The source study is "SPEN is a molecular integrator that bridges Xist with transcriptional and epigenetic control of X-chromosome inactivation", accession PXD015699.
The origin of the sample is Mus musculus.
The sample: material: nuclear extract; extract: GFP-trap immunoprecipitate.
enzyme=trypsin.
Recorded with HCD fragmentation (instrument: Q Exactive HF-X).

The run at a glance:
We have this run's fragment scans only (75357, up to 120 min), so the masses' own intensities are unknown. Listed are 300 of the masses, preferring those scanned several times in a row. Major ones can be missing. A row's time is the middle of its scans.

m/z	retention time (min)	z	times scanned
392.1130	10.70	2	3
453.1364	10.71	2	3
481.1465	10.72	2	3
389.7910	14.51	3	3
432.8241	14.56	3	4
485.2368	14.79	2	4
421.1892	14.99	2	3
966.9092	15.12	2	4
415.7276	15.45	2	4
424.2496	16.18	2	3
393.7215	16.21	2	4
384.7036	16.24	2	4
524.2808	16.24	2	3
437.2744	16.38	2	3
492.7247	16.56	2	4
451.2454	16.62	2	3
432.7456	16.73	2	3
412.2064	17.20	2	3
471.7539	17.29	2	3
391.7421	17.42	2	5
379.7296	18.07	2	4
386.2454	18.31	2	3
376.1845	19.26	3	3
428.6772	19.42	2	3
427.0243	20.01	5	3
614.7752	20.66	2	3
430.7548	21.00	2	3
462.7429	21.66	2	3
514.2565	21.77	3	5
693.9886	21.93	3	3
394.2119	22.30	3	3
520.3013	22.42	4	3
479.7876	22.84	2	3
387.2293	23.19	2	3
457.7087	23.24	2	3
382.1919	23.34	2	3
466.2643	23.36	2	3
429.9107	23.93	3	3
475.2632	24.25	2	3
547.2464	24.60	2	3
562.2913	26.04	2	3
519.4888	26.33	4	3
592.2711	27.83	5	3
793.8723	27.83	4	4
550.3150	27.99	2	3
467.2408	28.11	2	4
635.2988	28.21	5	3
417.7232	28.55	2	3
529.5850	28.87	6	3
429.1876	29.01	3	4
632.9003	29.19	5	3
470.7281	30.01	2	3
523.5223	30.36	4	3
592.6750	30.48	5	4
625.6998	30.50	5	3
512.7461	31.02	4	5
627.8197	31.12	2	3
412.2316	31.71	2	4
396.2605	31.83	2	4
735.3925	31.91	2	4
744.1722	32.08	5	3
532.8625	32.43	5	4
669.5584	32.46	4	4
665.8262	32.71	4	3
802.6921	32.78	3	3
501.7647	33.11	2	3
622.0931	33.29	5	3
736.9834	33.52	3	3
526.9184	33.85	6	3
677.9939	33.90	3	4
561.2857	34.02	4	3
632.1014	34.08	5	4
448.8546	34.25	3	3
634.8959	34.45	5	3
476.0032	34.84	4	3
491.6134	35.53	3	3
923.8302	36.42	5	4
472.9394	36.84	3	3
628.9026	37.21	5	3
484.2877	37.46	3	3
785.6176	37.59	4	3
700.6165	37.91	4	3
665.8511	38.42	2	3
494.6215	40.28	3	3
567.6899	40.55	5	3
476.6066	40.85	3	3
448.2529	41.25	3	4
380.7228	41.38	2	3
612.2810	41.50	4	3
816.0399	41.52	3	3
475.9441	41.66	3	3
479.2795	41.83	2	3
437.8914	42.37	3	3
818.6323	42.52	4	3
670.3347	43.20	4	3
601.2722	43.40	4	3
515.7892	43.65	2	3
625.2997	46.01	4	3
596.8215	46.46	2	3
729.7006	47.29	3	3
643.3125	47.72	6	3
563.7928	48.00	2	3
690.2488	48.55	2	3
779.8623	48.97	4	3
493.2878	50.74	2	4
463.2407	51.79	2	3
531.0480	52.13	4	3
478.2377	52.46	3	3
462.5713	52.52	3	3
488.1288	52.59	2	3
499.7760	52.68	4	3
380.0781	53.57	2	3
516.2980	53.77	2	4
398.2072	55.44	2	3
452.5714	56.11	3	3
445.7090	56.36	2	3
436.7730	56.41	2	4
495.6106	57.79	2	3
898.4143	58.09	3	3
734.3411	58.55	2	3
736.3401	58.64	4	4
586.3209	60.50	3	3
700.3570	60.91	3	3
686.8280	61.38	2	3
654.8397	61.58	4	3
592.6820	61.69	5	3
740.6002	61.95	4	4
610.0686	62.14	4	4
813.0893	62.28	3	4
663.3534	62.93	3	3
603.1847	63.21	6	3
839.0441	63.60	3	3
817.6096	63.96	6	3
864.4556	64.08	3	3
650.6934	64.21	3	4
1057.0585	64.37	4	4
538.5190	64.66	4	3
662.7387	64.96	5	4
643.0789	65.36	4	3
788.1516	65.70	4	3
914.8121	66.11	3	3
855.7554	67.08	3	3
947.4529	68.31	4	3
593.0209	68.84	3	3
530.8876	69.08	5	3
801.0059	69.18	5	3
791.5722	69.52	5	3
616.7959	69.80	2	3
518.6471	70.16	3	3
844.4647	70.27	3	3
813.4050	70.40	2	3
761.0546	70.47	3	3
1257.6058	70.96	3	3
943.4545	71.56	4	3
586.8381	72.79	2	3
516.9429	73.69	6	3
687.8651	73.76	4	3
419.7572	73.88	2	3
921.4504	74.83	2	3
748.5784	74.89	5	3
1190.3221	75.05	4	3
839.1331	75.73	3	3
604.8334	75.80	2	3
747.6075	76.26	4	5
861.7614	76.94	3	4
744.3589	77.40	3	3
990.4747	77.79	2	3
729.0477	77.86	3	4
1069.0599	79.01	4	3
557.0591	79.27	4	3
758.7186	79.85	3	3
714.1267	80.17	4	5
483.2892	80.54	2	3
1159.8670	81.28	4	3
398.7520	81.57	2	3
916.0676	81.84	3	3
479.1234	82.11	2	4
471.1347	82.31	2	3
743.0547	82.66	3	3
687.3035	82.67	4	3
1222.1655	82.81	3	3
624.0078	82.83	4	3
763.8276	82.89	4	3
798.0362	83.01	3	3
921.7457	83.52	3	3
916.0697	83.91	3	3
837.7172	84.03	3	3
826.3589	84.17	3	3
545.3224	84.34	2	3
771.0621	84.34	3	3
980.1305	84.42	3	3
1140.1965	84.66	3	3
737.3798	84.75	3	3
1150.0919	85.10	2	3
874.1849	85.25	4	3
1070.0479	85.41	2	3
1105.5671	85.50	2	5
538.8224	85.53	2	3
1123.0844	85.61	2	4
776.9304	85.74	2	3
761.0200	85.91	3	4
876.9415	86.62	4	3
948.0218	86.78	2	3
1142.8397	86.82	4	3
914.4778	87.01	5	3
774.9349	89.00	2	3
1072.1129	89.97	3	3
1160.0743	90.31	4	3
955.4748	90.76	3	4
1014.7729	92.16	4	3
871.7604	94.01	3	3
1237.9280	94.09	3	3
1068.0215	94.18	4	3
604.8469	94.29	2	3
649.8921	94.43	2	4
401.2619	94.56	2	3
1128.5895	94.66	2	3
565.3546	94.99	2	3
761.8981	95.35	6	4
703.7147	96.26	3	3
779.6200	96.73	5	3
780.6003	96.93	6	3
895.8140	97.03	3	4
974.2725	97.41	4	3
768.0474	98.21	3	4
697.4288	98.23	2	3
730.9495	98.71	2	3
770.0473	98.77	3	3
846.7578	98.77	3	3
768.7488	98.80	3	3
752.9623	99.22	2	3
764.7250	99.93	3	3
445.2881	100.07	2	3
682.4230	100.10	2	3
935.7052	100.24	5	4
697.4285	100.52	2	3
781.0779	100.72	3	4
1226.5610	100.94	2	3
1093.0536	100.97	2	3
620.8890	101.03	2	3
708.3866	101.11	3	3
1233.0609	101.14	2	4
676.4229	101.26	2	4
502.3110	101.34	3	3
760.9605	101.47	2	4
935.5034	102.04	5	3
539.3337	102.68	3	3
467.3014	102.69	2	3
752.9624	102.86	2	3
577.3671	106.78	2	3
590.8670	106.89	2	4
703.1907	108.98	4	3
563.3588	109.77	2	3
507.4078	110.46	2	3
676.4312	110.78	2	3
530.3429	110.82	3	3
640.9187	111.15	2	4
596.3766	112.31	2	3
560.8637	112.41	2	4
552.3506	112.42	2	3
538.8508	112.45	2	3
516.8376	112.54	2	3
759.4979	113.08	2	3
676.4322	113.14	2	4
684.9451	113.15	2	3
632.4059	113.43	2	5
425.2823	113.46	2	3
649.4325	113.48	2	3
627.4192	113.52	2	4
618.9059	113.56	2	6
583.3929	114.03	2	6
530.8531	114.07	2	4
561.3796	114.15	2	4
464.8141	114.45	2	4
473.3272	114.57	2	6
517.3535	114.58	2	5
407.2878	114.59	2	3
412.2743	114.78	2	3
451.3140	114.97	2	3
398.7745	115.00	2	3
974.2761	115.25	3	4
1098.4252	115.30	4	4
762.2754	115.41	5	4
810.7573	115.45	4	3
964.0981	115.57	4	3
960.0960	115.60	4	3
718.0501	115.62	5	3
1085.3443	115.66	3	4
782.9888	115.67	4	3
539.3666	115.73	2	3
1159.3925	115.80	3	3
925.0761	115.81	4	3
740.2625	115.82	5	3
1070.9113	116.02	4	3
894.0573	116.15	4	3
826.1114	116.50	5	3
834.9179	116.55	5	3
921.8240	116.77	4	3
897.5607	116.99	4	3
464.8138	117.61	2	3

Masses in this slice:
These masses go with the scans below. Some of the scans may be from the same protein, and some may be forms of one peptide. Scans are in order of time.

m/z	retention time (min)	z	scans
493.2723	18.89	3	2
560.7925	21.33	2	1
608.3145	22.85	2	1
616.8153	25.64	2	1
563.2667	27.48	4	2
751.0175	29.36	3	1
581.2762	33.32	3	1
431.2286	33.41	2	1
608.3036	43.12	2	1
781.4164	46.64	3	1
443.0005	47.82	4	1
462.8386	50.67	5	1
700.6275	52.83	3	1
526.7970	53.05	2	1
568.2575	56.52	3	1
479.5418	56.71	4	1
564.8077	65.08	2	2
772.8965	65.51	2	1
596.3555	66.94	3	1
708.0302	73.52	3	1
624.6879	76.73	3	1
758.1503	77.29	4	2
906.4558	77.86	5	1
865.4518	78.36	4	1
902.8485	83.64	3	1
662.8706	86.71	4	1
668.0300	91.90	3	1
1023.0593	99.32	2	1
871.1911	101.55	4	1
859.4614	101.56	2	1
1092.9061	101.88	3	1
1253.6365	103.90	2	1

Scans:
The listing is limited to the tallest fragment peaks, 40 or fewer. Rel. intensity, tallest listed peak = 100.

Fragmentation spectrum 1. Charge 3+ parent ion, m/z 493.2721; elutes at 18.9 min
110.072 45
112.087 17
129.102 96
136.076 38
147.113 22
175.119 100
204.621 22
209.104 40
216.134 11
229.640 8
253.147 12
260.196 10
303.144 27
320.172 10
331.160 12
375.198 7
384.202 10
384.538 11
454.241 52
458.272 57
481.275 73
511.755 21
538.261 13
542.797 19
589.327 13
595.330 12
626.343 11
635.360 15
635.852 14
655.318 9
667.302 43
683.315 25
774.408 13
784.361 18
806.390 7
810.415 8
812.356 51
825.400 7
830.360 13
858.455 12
Peak identities:
147.113 y1
260.196 y2
542.797 y9 2+
635.360 y11 2+
209.104 b2
129.102 y1-H2O
626.343 y11-H2O 2+
110.072 imm H
112.087 imm R-NH3
Sequence: AHGKPFAHRSELK, very likely, 90%
Source protein: Delta-1-pyrroline-5-carboxylate synthase (Aldh18a1, Q9Z110)

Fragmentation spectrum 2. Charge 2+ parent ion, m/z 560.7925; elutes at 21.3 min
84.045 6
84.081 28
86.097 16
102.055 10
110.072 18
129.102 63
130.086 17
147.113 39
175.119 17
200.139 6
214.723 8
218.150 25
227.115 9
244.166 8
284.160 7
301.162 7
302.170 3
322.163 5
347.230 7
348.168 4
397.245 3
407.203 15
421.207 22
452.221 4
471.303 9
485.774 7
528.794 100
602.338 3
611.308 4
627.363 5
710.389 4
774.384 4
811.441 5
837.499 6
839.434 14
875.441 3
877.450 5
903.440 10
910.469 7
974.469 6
Peak identities:
147.113 y1
218.150 y2
877.450 y9
627.363 b7
774.384 b8
903.440 b9
452.221 b9 2+
974.469 b10
129.102 y1-H2O
130.086 y1-NH3
200.139 y2-H2O
227.115 b2-NH3
839.434 b9-CH4SO
875.441 a9
528.794 parent-CH4SO 2+
84.045 imm E-H2O
84.081 imm K-NH3
86.097 imm L/I
102.055 imm E
Sequence: SRVGLGGM[Oxidation]EAK, near certain, 99%
Source protein: Delta-1-pyrroline-5-carboxylate synthase (Aldh18a1, Q9Z110)

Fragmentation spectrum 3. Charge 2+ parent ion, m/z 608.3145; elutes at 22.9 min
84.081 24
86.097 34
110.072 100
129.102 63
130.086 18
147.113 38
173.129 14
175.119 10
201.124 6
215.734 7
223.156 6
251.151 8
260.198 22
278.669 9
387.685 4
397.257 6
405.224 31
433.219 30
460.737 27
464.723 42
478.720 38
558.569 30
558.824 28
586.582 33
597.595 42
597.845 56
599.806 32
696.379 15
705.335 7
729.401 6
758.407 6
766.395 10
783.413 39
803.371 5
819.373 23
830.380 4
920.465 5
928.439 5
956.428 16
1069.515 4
Peak identities:
147.113 y1
260.198 y2
397.257 y3
696.379 y6
783.413 y7
920.465 y8
460.737 y8 2+
433.219 b4
705.335 b7
819.373 b8
956.428 b9
478.720 b9 2+
1069.515 b10
129.102 y1-H2O
130.086 y1-NH3
405.224 a4
928.439 a9
599.806 parent-NH3 2+
223.156 internal LH-CO
251.151 internal LH
84.081 imm K-NH3
86.097 imm L/I
110.072 imm H
Sequence: [Gln->pyro-Glu]-QALHSGQNHLK, near certain, 99%
Source protein: Delta-1-pyrroline-5-carboxylate synthase (Aldh18a1, Q9Z110)

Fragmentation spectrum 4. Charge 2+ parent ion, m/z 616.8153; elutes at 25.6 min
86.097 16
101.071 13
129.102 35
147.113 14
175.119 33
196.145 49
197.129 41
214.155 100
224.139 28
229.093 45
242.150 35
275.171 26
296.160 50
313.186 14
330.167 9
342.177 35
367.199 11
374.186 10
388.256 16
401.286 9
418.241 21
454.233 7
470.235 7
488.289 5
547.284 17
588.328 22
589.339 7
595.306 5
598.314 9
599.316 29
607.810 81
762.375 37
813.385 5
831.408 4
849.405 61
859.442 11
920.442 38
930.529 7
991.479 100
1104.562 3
Peak identities:
175.119 y1
418.241 y4
547.284 y5
762.375 y7
849.405 y8
920.442 y9
991.479 y10
1104.562 y11
242.150 b2
313.186 b3
224.139 b2-H2O
296.160 b3-NH3
367.199 b4-NH3
454.233 b5-NH3
101.071 a1
214.155 a2
607.810 parent-H2O 2+
86.097 imm L/I
Sequence: QIAASSQESVGR, near certain, 99%
Source protein: Delta-1-pyrroline-5-carboxylate synthase (Aldh18a1, Q9Z110)

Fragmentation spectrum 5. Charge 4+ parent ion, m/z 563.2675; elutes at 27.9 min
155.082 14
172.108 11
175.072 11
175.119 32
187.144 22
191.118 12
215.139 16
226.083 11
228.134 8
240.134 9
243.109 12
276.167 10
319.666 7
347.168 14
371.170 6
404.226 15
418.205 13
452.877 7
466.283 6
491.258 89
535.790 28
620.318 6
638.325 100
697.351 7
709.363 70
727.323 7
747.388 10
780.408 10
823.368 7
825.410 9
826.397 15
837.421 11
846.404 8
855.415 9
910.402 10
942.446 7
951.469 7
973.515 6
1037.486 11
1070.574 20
Peak identities:
175.119 y1
276.167 y2
404.226 y3
491.258 y4
638.325 y5
319.666 y5 2+
709.363 y6
837.421 y8
951.469 y10
620.318 y5-H2O
727.323 b17-NH3 2+
215.139 a2
243.109 internal GGGA
Sequence: IEKDVGGNNGGSGNGGGAAFSQTR, very likely, 90%
Source protein: Transcription factor Sp1 (Sp1, O89090)

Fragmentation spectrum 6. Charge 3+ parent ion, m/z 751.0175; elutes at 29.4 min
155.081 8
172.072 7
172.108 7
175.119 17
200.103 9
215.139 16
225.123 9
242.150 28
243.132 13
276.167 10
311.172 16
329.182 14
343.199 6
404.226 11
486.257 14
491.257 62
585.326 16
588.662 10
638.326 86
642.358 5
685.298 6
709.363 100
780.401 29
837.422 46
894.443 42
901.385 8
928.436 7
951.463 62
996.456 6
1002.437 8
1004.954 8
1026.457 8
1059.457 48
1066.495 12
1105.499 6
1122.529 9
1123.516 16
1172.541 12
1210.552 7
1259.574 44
Against scan 5, the neutral mass is about 0.99 Da heavier. Recurring here: that scan's y1, y2, y3, y4, y5, y6, y8 and y10.
Peak identities:
175.119 y1
276.167 y2
404.226 y3
491.257 y4
638.326 y5
709.363 y6
780.401 y7
837.422 y8
894.443 y9
951.463 y10
1066.495 y11
1123.516 y12
1210.552 y13
1004.954 y22 2+
243.132 b2
486.257 b4
585.326 b5
1105.499 y12-H2O
225.123 b2-H2O
215.139 a2
172.072 internal GN
200.103 internal GAA
343.199 internal KDV
Sequence: IEKDVGGNNGGSGN[Deamidated]GGGAAFSQTR, likely, 80%; else IEKDVGGNN[Deamidated]GGSGNGGGAAFSQTR, long shot, 15%
These differ only in where the modification sits.
Source protein: Transcription factor Sp1 (Sp1, O89090)

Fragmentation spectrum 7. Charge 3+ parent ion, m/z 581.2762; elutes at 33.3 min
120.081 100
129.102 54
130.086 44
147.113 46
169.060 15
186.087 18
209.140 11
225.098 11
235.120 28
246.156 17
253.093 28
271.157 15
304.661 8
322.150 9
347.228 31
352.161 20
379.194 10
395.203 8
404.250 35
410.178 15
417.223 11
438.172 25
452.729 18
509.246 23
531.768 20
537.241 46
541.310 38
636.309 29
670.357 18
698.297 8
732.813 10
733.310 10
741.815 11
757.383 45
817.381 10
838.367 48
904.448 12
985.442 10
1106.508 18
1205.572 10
Peak identities:
147.113 y1
347.228 y3
404.250 y4
541.310 y5
271.157 y5 2+
670.357 y6
757.383 y7
379.194 y7 2+
904.448 y8
452.729 y8 2+
1106.508 y10
1205.572 y11
186.087 b2
438.172 b4
537.241 b5
636.309 b6
838.367 b8
985.442 b9
698.297 b13 2+
741.815 b14 2+
129.102 y1-H2O
130.086 y1-NH3
169.060 b2-NH3
732.813 b14-H2O 2+
410.178 a4
509.246 a5
225.098 internal DH-CO
253.093 internal DH
352.161 internal DHV
395.203 internal HGSL
120.081 imm F
733.310 b14-H2O 2+ isotope
Sequence: GQDHVVSDFSEHGSLK, near certain, 99%
Source protein: Delta-1-pyrroline-5-carboxylate synthase (Aldh18a1, Q9Z110)

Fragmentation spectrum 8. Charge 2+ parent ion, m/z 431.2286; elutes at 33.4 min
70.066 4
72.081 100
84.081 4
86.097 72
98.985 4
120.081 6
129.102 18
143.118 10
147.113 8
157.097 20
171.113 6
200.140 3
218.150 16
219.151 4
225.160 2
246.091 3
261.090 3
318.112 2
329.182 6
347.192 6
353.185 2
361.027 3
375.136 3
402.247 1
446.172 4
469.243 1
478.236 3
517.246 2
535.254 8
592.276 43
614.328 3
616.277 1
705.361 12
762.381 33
Peak identities:
147.113 y1
218.150 y2
347.192 y3
478.236 y4
535.254 y5
592.276 y6
705.361 y7
353.185 y7 2+
762.381 y8
157.097 b2
200.140 y2-H2O
329.182 y3-H2O
517.246 y5-H2O
129.102 a2
143.118 internal GL-CO
171.113 internal GL
246.091 internal GGM
261.090 internal ME
318.112 internal GME
375.136 internal GGME
72.081 imm V
84.081 imm K-NH3
86.097 imm L/I
Sequence: VGLGGMEAK, near certain, 99%
Source protein: Delta-1-pyrroline-5-carboxylate synthase (Aldh18a1, Q9Z110)

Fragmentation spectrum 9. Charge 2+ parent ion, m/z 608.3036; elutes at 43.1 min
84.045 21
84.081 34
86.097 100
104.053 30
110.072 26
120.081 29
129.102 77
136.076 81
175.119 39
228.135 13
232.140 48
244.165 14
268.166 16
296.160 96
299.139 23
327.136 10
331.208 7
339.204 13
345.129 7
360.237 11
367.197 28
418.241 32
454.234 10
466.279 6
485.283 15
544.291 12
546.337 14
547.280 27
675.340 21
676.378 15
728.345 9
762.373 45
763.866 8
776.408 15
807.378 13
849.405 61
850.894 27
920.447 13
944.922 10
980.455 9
Compared with scan 4, this peptide measures about 17.02 Da lighter. Recurring here: that scan's y1, y4, y5, y7, y8 and y9. Shifted by that mass: that scan's b3 to 296.160.
Peak identities:
175.119 y1
232.140 y2
331.208 y3
418.241 y4
547.280 y5
675.340 y6
762.373 y7
849.405 y8
920.447 y9
296.160 b3
367.197 b4
454.234 b5
84.045 a1
268.166 a3
339.204 a4
86.097 imm L/I
Sequence: [Gln->pyro-Glu]-QIAASSQESVGR, near certain, 99%
Source protein: Delta-1-pyrroline-5-carboxylate synthase (Aldh18a1, Q9Z110)

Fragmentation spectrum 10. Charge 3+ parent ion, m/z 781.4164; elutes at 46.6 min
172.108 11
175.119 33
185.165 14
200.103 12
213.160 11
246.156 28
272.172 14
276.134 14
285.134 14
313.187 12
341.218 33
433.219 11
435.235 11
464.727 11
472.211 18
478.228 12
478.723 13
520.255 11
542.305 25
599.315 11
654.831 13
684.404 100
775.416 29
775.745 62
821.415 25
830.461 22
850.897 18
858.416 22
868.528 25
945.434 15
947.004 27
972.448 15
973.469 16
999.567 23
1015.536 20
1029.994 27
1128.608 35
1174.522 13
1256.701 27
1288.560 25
Peak identities:
175.119 y1
246.156 y2
684.404 y6
868.528 y8
999.567 y9
1128.608 y10
1256.701 y11
947.004 y17 2+
1015.536 y18 2+
200.103 b2
313.187 b3
973.469 b9
433.219 b4-NH3
520.255 b5-NH3
478.228 b9-H2O 2+
478.723 b9-NH3 2+
599.315 b11-NH3 2+
821.415 b15-NH3 2+
172.108 a2
775.416 parent-H2O 3+
775.745 parent-NH3 3+
185.165 internal VL-CO
213.160 internal VL
Sequence: QALHSGQNHLKEMAIPVLEAR, near certain, 99%
Source protein: Delta-1-pyrroline-5-carboxylate synthase (Aldh18a1, Q9Z110)
Probably mixed in: FQNSDNPYYYPR (2+), giving y2 272.172, b2 276.134, y3 435.235, y6 858.416, y9 1174.522, y10 1288.560

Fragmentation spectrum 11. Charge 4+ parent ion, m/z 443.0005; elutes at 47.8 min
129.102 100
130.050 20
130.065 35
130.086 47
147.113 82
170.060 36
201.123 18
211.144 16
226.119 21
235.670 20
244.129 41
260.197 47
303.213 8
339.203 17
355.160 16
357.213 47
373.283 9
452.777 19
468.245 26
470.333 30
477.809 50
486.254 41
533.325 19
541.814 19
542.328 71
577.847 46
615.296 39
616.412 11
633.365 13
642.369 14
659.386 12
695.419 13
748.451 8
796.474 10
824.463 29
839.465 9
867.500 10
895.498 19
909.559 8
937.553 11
Peak identities:
147.113 y1
260.197 y2
373.283 y3
470.333 y4
235.670 y4 2+
477.809 y9 2+
542.328 y10 2+
577.847 y11 2+
642.369 y12 2+
244.129 b2
357.213 b3
486.254 b4
615.296 b5
129.102 y1-H2O
130.086 y1-NH3
533.325 y10-H2O 2+
633.365 y12-H2O 2+
226.119 b2-H2O
339.203 b3-H2O
468.245 b4-H2O
211.144 internal PL
Sequence: KDLEEAEGRLASPLLK, near certain, 99%
Source protein: Delta-1-pyrroline-5-carboxylate synthase (Aldh18a1, Q9Z110)

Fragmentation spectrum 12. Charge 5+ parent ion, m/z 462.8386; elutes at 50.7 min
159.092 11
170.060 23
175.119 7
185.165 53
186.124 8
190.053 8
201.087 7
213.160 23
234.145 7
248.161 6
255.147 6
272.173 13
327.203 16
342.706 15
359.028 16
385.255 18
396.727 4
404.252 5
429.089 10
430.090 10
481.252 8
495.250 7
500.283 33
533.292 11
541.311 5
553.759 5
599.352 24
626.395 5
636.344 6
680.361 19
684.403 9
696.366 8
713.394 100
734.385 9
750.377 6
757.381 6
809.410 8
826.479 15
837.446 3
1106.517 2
Relative to scan 7, this peptide measures about 568.35 Da heavier. Shared peaks include scan 7's y4, y5, y7 and y10.
Peak identities:
404.252 y4
541.311 y5
757.381 y7
1106.517 y10
553.759 y10 2+
495.250 b8-NH3 2+
272.173 a2
159.092 imm W
Sequence: WLLRGQDHVVSDFSEHGSLK, toss-up, 60%
Source protein: Delta-1-pyrroline-5-carboxylate synthase (Aldh18a1, Q9Z110), if the peptide is right
Probably mixed in: VLNVDIPR (2+), giving y1 175.119, b2 213.160, b3 327.203, y3 385.255, y4 500.283, y5 599.352, y6 713.394, y7 826.479

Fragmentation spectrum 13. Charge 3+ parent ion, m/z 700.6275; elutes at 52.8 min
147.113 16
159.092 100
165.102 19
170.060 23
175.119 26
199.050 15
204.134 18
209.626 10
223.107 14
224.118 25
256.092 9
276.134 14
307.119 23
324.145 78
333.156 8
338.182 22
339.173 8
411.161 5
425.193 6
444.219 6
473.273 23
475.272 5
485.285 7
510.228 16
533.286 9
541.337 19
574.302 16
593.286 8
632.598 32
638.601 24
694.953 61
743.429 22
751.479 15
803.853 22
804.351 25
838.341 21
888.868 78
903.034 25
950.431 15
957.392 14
Peak identities:
147.113 y1
204.134 y2
838.341 y14 2+
888.868 y15 2+
957.392 y16 2+
638.601 y16 3+
324.145 b2
425.193 b3
694.953 parent-NH3 3+
159.092 imm W
Sequence: WHTGE[Dehydrated]RPFM[Oxidation]CNWSYCGK, long shot, 20%; else WHTGERPFM[Oxidation]CNWS[Dehydrated]YCGK, long shot, 15%
These differ only in where the modification sits.
Source protein: Transcription factor Sp1 (Sp1, O89090), if the peptide is right

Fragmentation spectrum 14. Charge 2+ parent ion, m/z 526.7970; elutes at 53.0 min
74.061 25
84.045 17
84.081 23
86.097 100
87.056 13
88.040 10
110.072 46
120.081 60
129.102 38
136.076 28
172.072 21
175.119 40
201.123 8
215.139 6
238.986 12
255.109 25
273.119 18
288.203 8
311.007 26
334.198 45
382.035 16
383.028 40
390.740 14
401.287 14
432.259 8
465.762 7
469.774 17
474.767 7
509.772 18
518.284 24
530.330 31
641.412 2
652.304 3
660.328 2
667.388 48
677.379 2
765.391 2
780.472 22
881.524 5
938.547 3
Peak identities:
175.119 y1
288.203 y2
401.287 y3
530.330 y4
667.388 y5
334.198 y5 2+
780.472 y6
390.740 y6 2+
881.524 y7
938.547 y8
469.774 y8 2+
172.072 b2
273.119 b3
652.304 b6
765.391 b7
432.259 y7-H2O 2+
255.109 b3-H2O
87.056 a1
518.284 parent-NH3 2+
215.139 internal TL
74.061 imm T
84.045 imm E-H2O
86.097 imm L/I
110.072 imm H
Sequence: NGTLHELLR, near certain, 99%
Source protein: Delta-1-pyrroline-5-carboxylate synthase (Aldh18a1, Q9Z110)

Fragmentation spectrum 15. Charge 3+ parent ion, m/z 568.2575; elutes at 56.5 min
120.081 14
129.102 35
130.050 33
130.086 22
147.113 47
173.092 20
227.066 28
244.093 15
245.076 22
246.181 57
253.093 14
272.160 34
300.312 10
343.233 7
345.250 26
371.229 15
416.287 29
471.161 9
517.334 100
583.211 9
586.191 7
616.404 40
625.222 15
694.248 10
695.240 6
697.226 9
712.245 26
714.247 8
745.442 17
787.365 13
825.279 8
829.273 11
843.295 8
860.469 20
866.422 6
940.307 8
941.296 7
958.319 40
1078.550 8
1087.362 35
Peak identities:
147.113 y1
246.181 y2
345.250 y3
416.287 y4
517.334 y5
616.404 y6
745.442 y7
860.469 y8
1078.550 y10
787.365 y14 2+
130.050 b1
245.076 b2
625.222 b5
843.295 b7
958.319 b8
1087.362 b9
129.102 y1-H2O
130.086 y1-NH3
227.066 b2-H2O
694.248 b6-H2O
825.279 b7-H2O
940.307 b8-H2O
941.296 b8-NH3
173.092 internal TA
244.093 internal DQ
253.093 internal DH
272.160 internal VTA
371.229 internal VTAV
Sequence: [Acetyl]-SDQDHSMDEVTAVVK, near certain, 99%
Source protein: Transcription factor Sp1 (Sp1, O89090)

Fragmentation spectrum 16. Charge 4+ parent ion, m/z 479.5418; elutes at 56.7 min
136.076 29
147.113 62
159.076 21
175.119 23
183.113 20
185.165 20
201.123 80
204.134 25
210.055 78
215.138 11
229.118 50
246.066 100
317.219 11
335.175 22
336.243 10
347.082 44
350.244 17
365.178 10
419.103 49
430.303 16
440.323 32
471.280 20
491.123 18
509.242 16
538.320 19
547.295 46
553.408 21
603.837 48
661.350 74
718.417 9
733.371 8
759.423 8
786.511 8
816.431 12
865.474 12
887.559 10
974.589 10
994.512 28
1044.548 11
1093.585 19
Peak identities:
147.113 y1
204.134 y2
317.219 y3
430.303 y4
336.243 y6 2+
786.511 y7
887.559 y8
974.589 y9
538.320 y10 2+
440.323 b4
553.408 b5
Sequence: KVVLLTGETSTDLKLLGK, near certain, 99%
Source protein: U5 small nuclear ribonucleoprotein 200 kDa helicase (Snrnp200, Q6P4T2)

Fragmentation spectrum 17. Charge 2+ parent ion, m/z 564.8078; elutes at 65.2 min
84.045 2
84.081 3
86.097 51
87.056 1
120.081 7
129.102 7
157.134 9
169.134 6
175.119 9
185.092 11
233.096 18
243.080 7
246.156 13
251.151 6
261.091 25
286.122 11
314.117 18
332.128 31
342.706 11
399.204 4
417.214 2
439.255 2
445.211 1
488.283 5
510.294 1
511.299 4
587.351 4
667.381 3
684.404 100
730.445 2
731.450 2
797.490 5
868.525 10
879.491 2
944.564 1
Relative to scan 10, the neutral mass is about 1213.63 Da lighter. The peaks in common include scan 10's y1, y2, y6 and y8.
Peak identities:
175.119 y1
246.156 y2
488.283 y4
587.351 y5
684.404 y6
342.706 y6 2+
797.490 y7
868.525 y8
261.091 b2
332.128 b3
445.211 b4
667.381 y6-NH3
243.080 b2-H2O
314.117 b3-H2O
233.096 a2
417.214 a4
439.255 internal PVLE
510.294 internal PVLEA
84.045 imm E-H2O
86.097 imm L/I
Sequence: EMAIPVLEAR, near certain, 99%
Source protein: Delta-1-pyrroline-5-carboxylate synthase (Aldh18a1, Q9Z110)

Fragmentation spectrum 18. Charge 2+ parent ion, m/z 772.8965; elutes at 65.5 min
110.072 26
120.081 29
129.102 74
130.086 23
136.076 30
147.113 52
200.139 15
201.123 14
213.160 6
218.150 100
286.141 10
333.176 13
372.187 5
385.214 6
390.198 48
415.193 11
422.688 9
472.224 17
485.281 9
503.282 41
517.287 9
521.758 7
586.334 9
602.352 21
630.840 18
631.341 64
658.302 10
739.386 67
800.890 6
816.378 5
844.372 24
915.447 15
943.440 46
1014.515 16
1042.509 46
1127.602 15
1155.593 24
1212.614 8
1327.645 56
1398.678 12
Peak identities:
147.113 y1
218.150 y2
333.176 y3
390.198 y4
503.282 y5
602.352 y6
415.193 b3
844.372 b6
422.688 b6 2+
943.440 b7
1042.509 b8
521.758 b8 2+
1155.593 b9
1212.614 b10
1327.645 b11
1398.678 b12
129.102 y1-H2O
130.086 y1-NH3
200.139 y2-H2O
201.123 y2-NH3
372.187 y4-H2O
816.378 a6
915.447 a7
1014.515 a8
1127.602 a9
213.160 internal VI
286.141 internal IGD
Sequence: REEGWWVVIGDAK, near certain, 99%
Source protein: U5 small nuclear ribonucleoprotein 200 kDa helicase (Snrnp200, Q6P4T2)

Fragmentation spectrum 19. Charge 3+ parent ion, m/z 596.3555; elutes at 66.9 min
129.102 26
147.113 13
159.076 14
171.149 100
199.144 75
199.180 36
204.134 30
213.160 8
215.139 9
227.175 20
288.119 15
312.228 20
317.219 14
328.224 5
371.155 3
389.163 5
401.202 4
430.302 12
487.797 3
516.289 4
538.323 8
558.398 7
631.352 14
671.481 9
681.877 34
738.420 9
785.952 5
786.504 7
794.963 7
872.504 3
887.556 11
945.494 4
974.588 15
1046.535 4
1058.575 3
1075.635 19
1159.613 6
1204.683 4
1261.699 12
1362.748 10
Against scan 16, this peptide measures about 128.09 Da lighter. The peaks in common include that scan's y1, y2, y3, y4, y7, y8, y9 and y10 2+. Shifted by that mass: that scan's b4 to 312.228 (b3 here).
Peak identities:
147.113 y1
204.134 y2
317.219 y3
430.302 y4
558.398 y5
671.481 y6
786.504 y7
887.556 y8
974.588 y9
487.797 y9 2+
1075.635 y10
538.323 y10 2+
1204.683 y11
1261.699 y12
631.352 y12 2+
1362.748 y13
681.877 y13 2+
738.420 y14 2+
794.963 y15 2+
199.144 b2
312.228 b3
129.102 y1-H2O
785.952 y15-H2O 2+
171.149 a2
159.076 internal TG
199.180 internal LL-CO
213.160 internal VL
215.139 internal LT
227.175 internal LL
288.119 internal TGE
328.224 internal LLT
401.202 internal LTGE
Sequence: VVLLTGETSTDLKLLGK, near certain, 99%
Source protein: U5 small nuclear ribonucleoprotein 200 kDa helicase (Snrnp200, Q6P4T2)

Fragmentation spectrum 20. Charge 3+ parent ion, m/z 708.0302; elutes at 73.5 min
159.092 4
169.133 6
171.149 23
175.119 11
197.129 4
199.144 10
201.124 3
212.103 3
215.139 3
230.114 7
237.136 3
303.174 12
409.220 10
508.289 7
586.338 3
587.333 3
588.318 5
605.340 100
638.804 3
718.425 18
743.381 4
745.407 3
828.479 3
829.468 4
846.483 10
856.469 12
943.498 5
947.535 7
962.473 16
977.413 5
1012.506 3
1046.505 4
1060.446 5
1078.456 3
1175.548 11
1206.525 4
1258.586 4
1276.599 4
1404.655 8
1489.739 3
Peak identities:
175.119 y1
409.220 y3
508.289 y4
605.340 y5
303.174 y5 2+
718.425 y6
846.483 y7
947.535 y8
962.473 y16 2+
199.144 b2
743.381 b6
856.469 b7
943.498 b8
1046.505 b9
1175.548 b10
1276.599 b11
638.804 b11 2+
1404.655 b12
587.333 y5-H2O
588.318 y5-NH3
828.479 y7-H2O
1258.586 b11-H2O
171.149 a2
169.133 internal PV-CO
197.129 internal PV
201.124 internal LS
212.103 internal TQ-H2O
230.114 internal TQ
159.092 imm W
Sequence: VVSDRWLSCETQLPVSFR, near certain, 99%
Source protein: U5 small nuclear ribonucleoprotein 200 kDa helicase (Snrnp200, Q6P4T2)

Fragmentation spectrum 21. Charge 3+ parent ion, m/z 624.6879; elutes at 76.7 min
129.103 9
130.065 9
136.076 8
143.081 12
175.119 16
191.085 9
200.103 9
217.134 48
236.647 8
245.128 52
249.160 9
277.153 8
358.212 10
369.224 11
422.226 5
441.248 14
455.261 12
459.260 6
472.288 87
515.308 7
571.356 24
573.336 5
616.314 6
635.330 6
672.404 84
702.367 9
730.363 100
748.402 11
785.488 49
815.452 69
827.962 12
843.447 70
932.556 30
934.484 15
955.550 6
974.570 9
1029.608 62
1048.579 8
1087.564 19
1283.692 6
Peak identities:
175.119 y1
472.288 y4
236.647 y4 2+
571.356 y5
672.404 y6
785.488 y7
932.556 y8
1029.608 y9
515.308 y9 2+
616.314 b5
730.363 b6
843.447 b7
422.226 b7 2+
1087.564 b9
358.212 y3-NH3
455.261 y4-NH3
1283.692 b11-H2O
702.367 a6
815.452 a7
217.134 internal PF-CO
245.128 internal PF
459.260 internal PFIT
Sequence: VRSWSNIPFITVPLSR, near certain, 99%
Source protein: Delta-1-pyrroline-5-carboxylate synthase (Aldh18a1, Q9Z110)

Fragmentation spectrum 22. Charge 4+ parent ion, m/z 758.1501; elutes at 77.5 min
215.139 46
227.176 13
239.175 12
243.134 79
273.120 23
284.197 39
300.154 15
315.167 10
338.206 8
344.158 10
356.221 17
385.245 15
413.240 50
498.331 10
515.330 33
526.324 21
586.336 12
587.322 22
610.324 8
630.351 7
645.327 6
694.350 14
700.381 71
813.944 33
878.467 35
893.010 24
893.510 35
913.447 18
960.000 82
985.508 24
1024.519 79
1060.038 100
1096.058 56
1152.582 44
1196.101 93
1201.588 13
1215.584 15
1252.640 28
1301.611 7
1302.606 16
Peak identities:
515.330 y4
630.351 y5
700.381 y11 2+
813.944 y13 2+
878.467 y14 2+
960.000 y15 2+
1024.519 y16 2+
1060.038 y17 2+
1152.582 y19 2+
1196.101 y20 2+
1252.640 y21 2+
284.197 b3
413.240 b4
526.324 b5
893.510 b9-H2O
385.245 a4
498.331 a5
215.139 internal IE-CO
227.176 internal LI
243.134 internal IE
273.120 internal SNA
315.167 internal ISN
338.206 internal LIE-H2O
344.158 internal SNAA
356.221 internal LIE
Sequence: GLIEIISNAAEYENIPIRHHEDNLLR, near certain, 99%
Source protein: U5 small nuclear ribonucleoprotein 200 kDa helicase (Snrnp200, Q6P4T2)

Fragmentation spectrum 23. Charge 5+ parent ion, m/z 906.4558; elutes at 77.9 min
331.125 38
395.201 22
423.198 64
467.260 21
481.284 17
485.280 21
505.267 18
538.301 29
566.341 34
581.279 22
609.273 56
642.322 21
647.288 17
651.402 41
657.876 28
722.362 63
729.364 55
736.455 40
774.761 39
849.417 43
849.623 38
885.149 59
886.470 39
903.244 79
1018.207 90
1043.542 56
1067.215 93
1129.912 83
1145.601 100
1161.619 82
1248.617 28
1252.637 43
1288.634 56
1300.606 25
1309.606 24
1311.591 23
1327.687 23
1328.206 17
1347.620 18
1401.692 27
Peak identities:
505.267 y4
642.322 y5
729.364 y6
1288.634 y11
885.149 y23 3+
423.198 b4
609.273 b5
722.362 b6
1311.591 b13-H2O
395.201 a4
581.279 a5
Sequence: DVAHWLGCSATSTFNFHPNVRPVPLELHIQGFNISHTQTR via the M+1 peak, toss-up, 45%; else DVAHWLGCSATSTFNFHPN[Deamidated]VRPVPLELHIQGFNISHTQTR, long shot, 5%
The extra dalton could be deamidation or an isotope peak.
Source protein: U5 small nuclear ribonucleoprotein 200 kDa helicase (Snrnp200, Q6P4T2), if the peptide is right

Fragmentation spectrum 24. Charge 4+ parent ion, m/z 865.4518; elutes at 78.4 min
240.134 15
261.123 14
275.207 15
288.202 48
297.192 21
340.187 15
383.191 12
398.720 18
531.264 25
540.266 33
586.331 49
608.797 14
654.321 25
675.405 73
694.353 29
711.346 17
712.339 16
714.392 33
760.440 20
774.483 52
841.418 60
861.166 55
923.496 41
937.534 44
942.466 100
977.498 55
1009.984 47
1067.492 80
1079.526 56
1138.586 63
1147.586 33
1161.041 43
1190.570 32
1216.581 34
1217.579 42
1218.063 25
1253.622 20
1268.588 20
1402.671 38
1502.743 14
Peak identities:
275.207 y2
675.405 y6
774.483 y7
937.534 y8
383.191 b4
1138.586 b10
1253.622 b11
977.498 b17 2+
841.418 b22 3+
297.192 internal PAK
340.187 internal PLE
Sequence: VDPAKGLFYFDNSFRPVPLEQTYVGITEKK, very likely, 90%
Source protein: U5 small nuclear ribonucleoprotein 200 kDa helicase (Snrnp200, Q6P4T2)

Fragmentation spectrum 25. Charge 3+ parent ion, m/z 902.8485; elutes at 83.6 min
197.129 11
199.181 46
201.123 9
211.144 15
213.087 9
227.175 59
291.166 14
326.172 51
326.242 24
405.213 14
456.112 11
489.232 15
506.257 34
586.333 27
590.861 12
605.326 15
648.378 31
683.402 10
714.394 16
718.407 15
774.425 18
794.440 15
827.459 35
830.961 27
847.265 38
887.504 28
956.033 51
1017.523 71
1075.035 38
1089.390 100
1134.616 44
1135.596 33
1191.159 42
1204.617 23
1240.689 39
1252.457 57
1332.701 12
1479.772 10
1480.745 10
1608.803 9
Peak identities:
590.861 y11 2+
648.378 y12 2+
774.425 y14 2+
830.961 y15 2+
887.504 y16 2+
956.033 y17 2+
1134.616 y20 2+
1191.159 y21 2+
794.440 y21 3+
1240.689 y22 2+
827.459 y22 3+
227.175 b2
326.242 b3
683.402 b6
199.181 a2
Sequence: LIVLDEIHLLHDDRGPVLEALVAR, very likely, 90%
Source protein: U5 small nuclear ribonucleoprotein 200 kDa helicase (Snrnp200, Q6P4T2)

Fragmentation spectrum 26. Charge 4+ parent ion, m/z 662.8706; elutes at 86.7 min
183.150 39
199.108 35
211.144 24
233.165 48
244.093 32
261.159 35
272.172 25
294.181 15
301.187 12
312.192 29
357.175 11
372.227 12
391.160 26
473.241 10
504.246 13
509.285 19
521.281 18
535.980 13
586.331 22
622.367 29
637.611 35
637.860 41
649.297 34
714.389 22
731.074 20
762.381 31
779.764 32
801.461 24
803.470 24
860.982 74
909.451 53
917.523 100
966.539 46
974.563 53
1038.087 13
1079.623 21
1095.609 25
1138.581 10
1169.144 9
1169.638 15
Peak identities:
301.187 y3
372.227 y4
509.285 y5
622.367 y6
803.470 y14 2+
535.980 y14 3+
860.982 y15 2+
917.523 y16 2+
1038.087 y18 2+
1095.609 y19 2+
1169.144 y20 2+
779.764 y20 3+
637.611 y22 4+
199.108 b2
312.192 b3
294.181 b3-H2O
357.175 internal DQI
391.160 internal FDQ
473.241 internal PLFD
504.246 internal LFDQ
637.860 y22 4+ isotope
1169.638 y20 2+ isotope
Sequence: TPLFDQIIDMLRVEQVKIHAGPK, near certain, 99%
Source protein: Delta-1-pyrroline-5-carboxylate synthase (Aldh18a1, Q9Z110)

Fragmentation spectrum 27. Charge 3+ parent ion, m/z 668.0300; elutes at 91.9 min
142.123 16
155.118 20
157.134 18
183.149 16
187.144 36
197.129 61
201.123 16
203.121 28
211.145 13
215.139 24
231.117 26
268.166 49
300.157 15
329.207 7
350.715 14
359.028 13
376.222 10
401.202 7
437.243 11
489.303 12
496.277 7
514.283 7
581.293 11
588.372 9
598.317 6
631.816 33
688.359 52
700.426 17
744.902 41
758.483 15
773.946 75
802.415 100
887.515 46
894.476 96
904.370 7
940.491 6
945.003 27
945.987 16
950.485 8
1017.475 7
Peak identities:
700.426 y5
350.715 y5 2+
581.293 y10 2+
631.816 y11 2+
688.359 y12 2+
744.902 y13 2+
802.415 y14 2+
894.476 y16 2+
945.003 y17 2+
215.139 b2
514.283 b5
940.491 y8-NH3
197.129 b2-H2O
268.166 b3-H2O
496.277 b5-H2O
187.144 a2
300.157 internal AID
401.202 internal TAID
Sequence: LTAIDILTTCAADIQRQR, very likely, 90%
Source protein: U5 small nuclear ribonucleoprotein 200 kDa helicase (Snrnp200, Q6P4T2)

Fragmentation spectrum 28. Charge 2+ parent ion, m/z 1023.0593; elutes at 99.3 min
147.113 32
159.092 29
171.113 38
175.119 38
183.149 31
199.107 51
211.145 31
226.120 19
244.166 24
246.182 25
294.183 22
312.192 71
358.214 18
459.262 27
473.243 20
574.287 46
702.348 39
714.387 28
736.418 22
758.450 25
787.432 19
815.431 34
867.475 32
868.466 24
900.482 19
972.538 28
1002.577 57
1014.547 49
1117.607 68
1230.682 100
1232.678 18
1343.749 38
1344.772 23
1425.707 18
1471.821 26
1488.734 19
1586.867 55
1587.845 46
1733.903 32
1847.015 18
Relative to scan 26, this peptide measures about 603.35 Da lighter. Shared peaks include scan 26's b2 and b3. Moved by the same mass, divided by the ion's charge: scan 26's y18 2+ to 736.418 (y12 2+ here), y20 2+ to 867.475 (y14 2+ here).
Peak identities:
147.113 y1
246.182 y2
758.450 y6
1002.577 y8
1117.607 y9
1230.682 y10
1471.821 y12
736.418 y12 2+
1586.867 y13
1733.903 y14
867.475 y14 2+
1847.015 y15
972.538 y16 2+
199.107 b2
312.192 b3
459.262 b4
574.287 b5
702.348 b6
815.431 b7
900.482 b15 2+
294.183 b3-H2O
171.113 a2
787.432 a7
1014.547 parent-NH3 2+
183.149 internal PL-CO
211.145 internal PL
358.214 internal PLF
473.243 internal PLFD
714.387 internal PLFDQI
Sequence: TPLFDQIIDMLRVEQVK, near certain, 99%
Source protein: Delta-1-pyrroline-5-carboxylate synthase (Aldh18a1, Q9Z110)

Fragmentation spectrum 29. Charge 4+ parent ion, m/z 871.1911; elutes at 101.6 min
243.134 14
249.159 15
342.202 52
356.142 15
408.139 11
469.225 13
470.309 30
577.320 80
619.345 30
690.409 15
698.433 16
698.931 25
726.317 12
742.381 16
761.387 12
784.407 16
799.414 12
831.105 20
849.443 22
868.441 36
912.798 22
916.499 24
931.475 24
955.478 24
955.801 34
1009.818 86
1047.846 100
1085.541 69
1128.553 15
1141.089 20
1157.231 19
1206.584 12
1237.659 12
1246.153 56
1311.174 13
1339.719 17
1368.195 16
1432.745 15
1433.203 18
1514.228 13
Peak identities:
619.345 y9 2+
742.381 y11 2+
849.443 y13 2+
1141.089 y17 2+
1246.153 y19 2+
831.105 y19 3+
1368.195 y21 2+
955.478 y22 3+
1514.228 y23 2+
1009.818 y23 3+
342.202 b3
1206.584 b20-NH3 2+
408.139 internal YED
Sequence: VEILYEDEPLKEYYTLMDIAYIYPWRR, very likely, 90%
Source protein: Polycomb group RING finger protein 2 (Pcgf2, P23798)

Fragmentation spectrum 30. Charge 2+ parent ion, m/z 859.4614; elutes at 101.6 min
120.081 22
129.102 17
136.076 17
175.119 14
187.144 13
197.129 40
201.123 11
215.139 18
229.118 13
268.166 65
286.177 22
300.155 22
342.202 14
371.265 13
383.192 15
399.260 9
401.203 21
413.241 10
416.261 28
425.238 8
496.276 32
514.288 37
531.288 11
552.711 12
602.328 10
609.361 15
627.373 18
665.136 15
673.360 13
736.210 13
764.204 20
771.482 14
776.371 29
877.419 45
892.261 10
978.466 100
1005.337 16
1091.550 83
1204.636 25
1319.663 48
Against scan 27, the neutral mass is about 284.16 Da lighter. Recurring here: that scan's b2 and b5. Shifted by that mass: scan 27's y5 to 416.261 (y3 here).
Peak identities:
175.119 y1
416.261 y3
531.288 y4
602.328 y5
673.360 y6
776.371 y7
877.419 y8
978.466 y9
1091.550 y10
1204.636 y11
1319.663 y12
215.139 b2
286.177 b3
399.260 b4
514.288 b5
627.373 b6
197.129 b2-H2O
268.166 b3-H2O
496.276 b5-H2O
609.361 b6-H2O
187.144 a2
371.265 a4
201.123 internal ID-CO
229.118 internal ID
300.155 internal AID
342.202 internal IDI
401.203 internal TAID
413.241 internal AIDI
Sequence: LTAIDILTTCAADIQR, near certain, 99%
Source protein: U5 small nuclear ribonucleoprotein 200 kDa helicase (Snrnp200, Q6P4T2)

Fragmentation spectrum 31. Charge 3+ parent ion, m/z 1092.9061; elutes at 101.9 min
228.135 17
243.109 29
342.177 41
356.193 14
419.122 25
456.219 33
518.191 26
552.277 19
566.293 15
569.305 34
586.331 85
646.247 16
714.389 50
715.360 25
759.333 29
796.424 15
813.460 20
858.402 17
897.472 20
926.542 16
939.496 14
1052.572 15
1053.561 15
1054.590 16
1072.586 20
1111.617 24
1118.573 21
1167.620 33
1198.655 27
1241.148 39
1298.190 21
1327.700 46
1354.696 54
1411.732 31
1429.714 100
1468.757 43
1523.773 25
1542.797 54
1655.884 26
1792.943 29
Peak identities:
1072.586 y10
1429.714 y14
715.360 y14 2+
1542.797 y15
1655.884 y16
1792.943 y17
1167.620 y22 2+
1241.148 y23 2+
1354.696 y25 2+
342.177 b3
456.219 b4
569.305 b5
796.424 b7
1523.773 y28-NH3 2+
552.277 b5-NH3
228.135 internal VQ
243.109 internal QN
356.193 internal QNI
Sequence: NVQNINLFVVDEVHLIGGENGPVLEVICSR, very likely, 90%
Source protein: U5 small nuclear ribonucleoprotein 200 kDa helicase (Snrnp200, Q6P4T2)

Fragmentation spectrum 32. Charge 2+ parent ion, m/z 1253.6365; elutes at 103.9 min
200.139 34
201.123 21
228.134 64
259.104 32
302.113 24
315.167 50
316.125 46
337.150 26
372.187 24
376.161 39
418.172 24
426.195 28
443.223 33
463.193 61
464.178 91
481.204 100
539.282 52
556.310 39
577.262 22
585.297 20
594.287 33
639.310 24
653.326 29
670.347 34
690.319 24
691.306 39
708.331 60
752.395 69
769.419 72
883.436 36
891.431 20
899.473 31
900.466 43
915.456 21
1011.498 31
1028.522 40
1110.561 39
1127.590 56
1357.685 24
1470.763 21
Peak identities:
337.150 y3
481.204 y5
594.287 y6
708.331 y7
443.223 b5
556.310 b6
670.347 b7
769.419 b8
900.466 b9
1028.522 b10
1127.590 b11
1357.685 b13
1470.763 b14
376.161 y4-H2O
463.193 y5-H2O
464.178 y5-NH3
577.262 y6-NH3
690.319 y7-H2O
691.306 y7-NH3
891.431 y9-NH3
426.195 b5-NH3
539.282 b6-NH3
653.326 b7-NH3
752.395 b8-NH3
883.436 b9-NH3
1011.498 b10-NH3
1110.561 b11-NH3
200.139 internal IN-CO
201.123 internal VT
228.134 internal IN
259.104 internal NSG
315.167 internal SIN
316.125 internal SGNG
372.187 internal NSGI
Sequence: LANSGINVMQVTELQSINISGNGF, near certain, 99%
Source protein: Transcription factor Sp1 (Sp1, O89090)

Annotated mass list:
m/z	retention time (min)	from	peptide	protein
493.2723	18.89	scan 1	AHGKPFAHRSELK	Aldh18a1
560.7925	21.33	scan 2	SRVGLGGM[Oxidation]EAK	Aldh18a1
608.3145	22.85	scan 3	[Gln->pyro-Glu]-QALHSGQNHLK	Aldh18a1
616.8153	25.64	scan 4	QIAASSQESVGR	Aldh18a1
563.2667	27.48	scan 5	IEKDVGGNNGGSGNGGGAAFSQTR	Sp1
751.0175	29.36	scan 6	IEKDVGGNNGGSGN[Deamidated]GGGAAFSQTR (site uncertain)	Sp1
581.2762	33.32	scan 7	GQDHVVSDFSEHGSLK	Aldh18a1
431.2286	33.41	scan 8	VGLGGMEAK	Aldh18a1
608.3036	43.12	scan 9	[Gln->pyro-Glu]-QIAASSQESVGR	Aldh18a1
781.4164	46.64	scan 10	QALHSGQNHLKEMAIPVLEAR	Aldh18a1
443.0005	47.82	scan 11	KDLEEAEGRLASPLLK	Aldh18a1
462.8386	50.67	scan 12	WLLRGQDHVVSDFSEHGSLK (uncertain)	Aldh18a1, if the peptide is right
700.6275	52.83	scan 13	WHTGE[Dehydrated]RPFM[Oxidation]CNWSYCGK (only a guess)	Sp1, if the peptide is right
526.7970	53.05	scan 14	NGTLHELLR	Aldh18a1
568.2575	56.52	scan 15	[Acetyl]-SDQDHSMDEVTAVVK	Sp1
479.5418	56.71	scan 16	KVVLLTGETSTDLKLLGK	Snrnp200
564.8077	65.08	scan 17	EMAIPVLEAR	Aldh18a1
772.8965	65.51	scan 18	REEGWWVVIGDAK	Snrnp200
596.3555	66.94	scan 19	VVLLTGETSTDLKLLGK	Snrnp200
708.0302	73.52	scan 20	VVSDRWLSCETQLPVSFR	Snrnp200
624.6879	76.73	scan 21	VRSWSNIPFITVPLSR	Aldh18a1
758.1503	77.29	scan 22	GLIEIISNAAEYENIPIRHHEDNLLR	Snrnp200
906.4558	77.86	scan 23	DVAHWLGCSATSTFNFHPNVRPVPLELHIQGFNISHTQTR via the M+1 peak (only a guess)	Snrnp200, if the peptide is right
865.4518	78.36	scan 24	VDPAKGLFYFDNSFRPVPLEQTYVGITEKK	Snrnp200
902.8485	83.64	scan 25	LIVLDEIHLLHDDRGPVLEALVAR	Snrnp200
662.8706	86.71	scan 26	TPLFDQIIDMLRVEQVKIHAGPK	Aldh18a1
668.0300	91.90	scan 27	LTAIDILTTCAADIQRQR	Snrnp200
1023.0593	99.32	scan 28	TPLFDQIIDMLRVEQVK	Aldh18a1
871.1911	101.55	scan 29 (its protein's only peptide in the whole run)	VEILYEDEPLKEYYTLMDIAYIYPWRR	Pcgf2 (rests on one peptide)
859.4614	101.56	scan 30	LTAIDILTTCAADIQR	Snrnp200
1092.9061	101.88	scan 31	NVQNINLFVVDEVHLIGGENGPVLEVICSR	Snrnp200
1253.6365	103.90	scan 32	LANSGINVMQVTELQSINISGNGF	Sp1

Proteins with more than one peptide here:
- Scans 1, 2, 3, 4, 7, 8, 9, 10, 11, 14, 17, 21, 26 and 28: 13 peptides of Delta-1-pyrroline-5-carboxylate synthase (Aldh18a1, Q9Z110). These scans cover residues 40-68, 139-159, 204-212, 301-311, 409-424, 442-453, 627-649 and 766-781 of its 795 residues. Scan 12 may belong here too.
- Scans 5, 6, 15 and 32: 3 peptides of Transcription factor Sp1 (Sp1, O89090). These scans cover residues 2-40 and 761-784 of its 784 residues. Scan 13 may belong here too.
- Scans 16, 18, 19, 20, 22, 24, 25, 27, 30 and 31: 10 peptides of U5 small nuclear ribonucleoprotein 200 kDa helicase (Snrnp200, Q6P4T2). These scans cover residues 611-634, 667-696, 1270-1287, 1404-1421, 1444-1473, 1571-1588, 1844-1869 and 2060-2072 of its 2136 residues. Scan 23 may belong here too.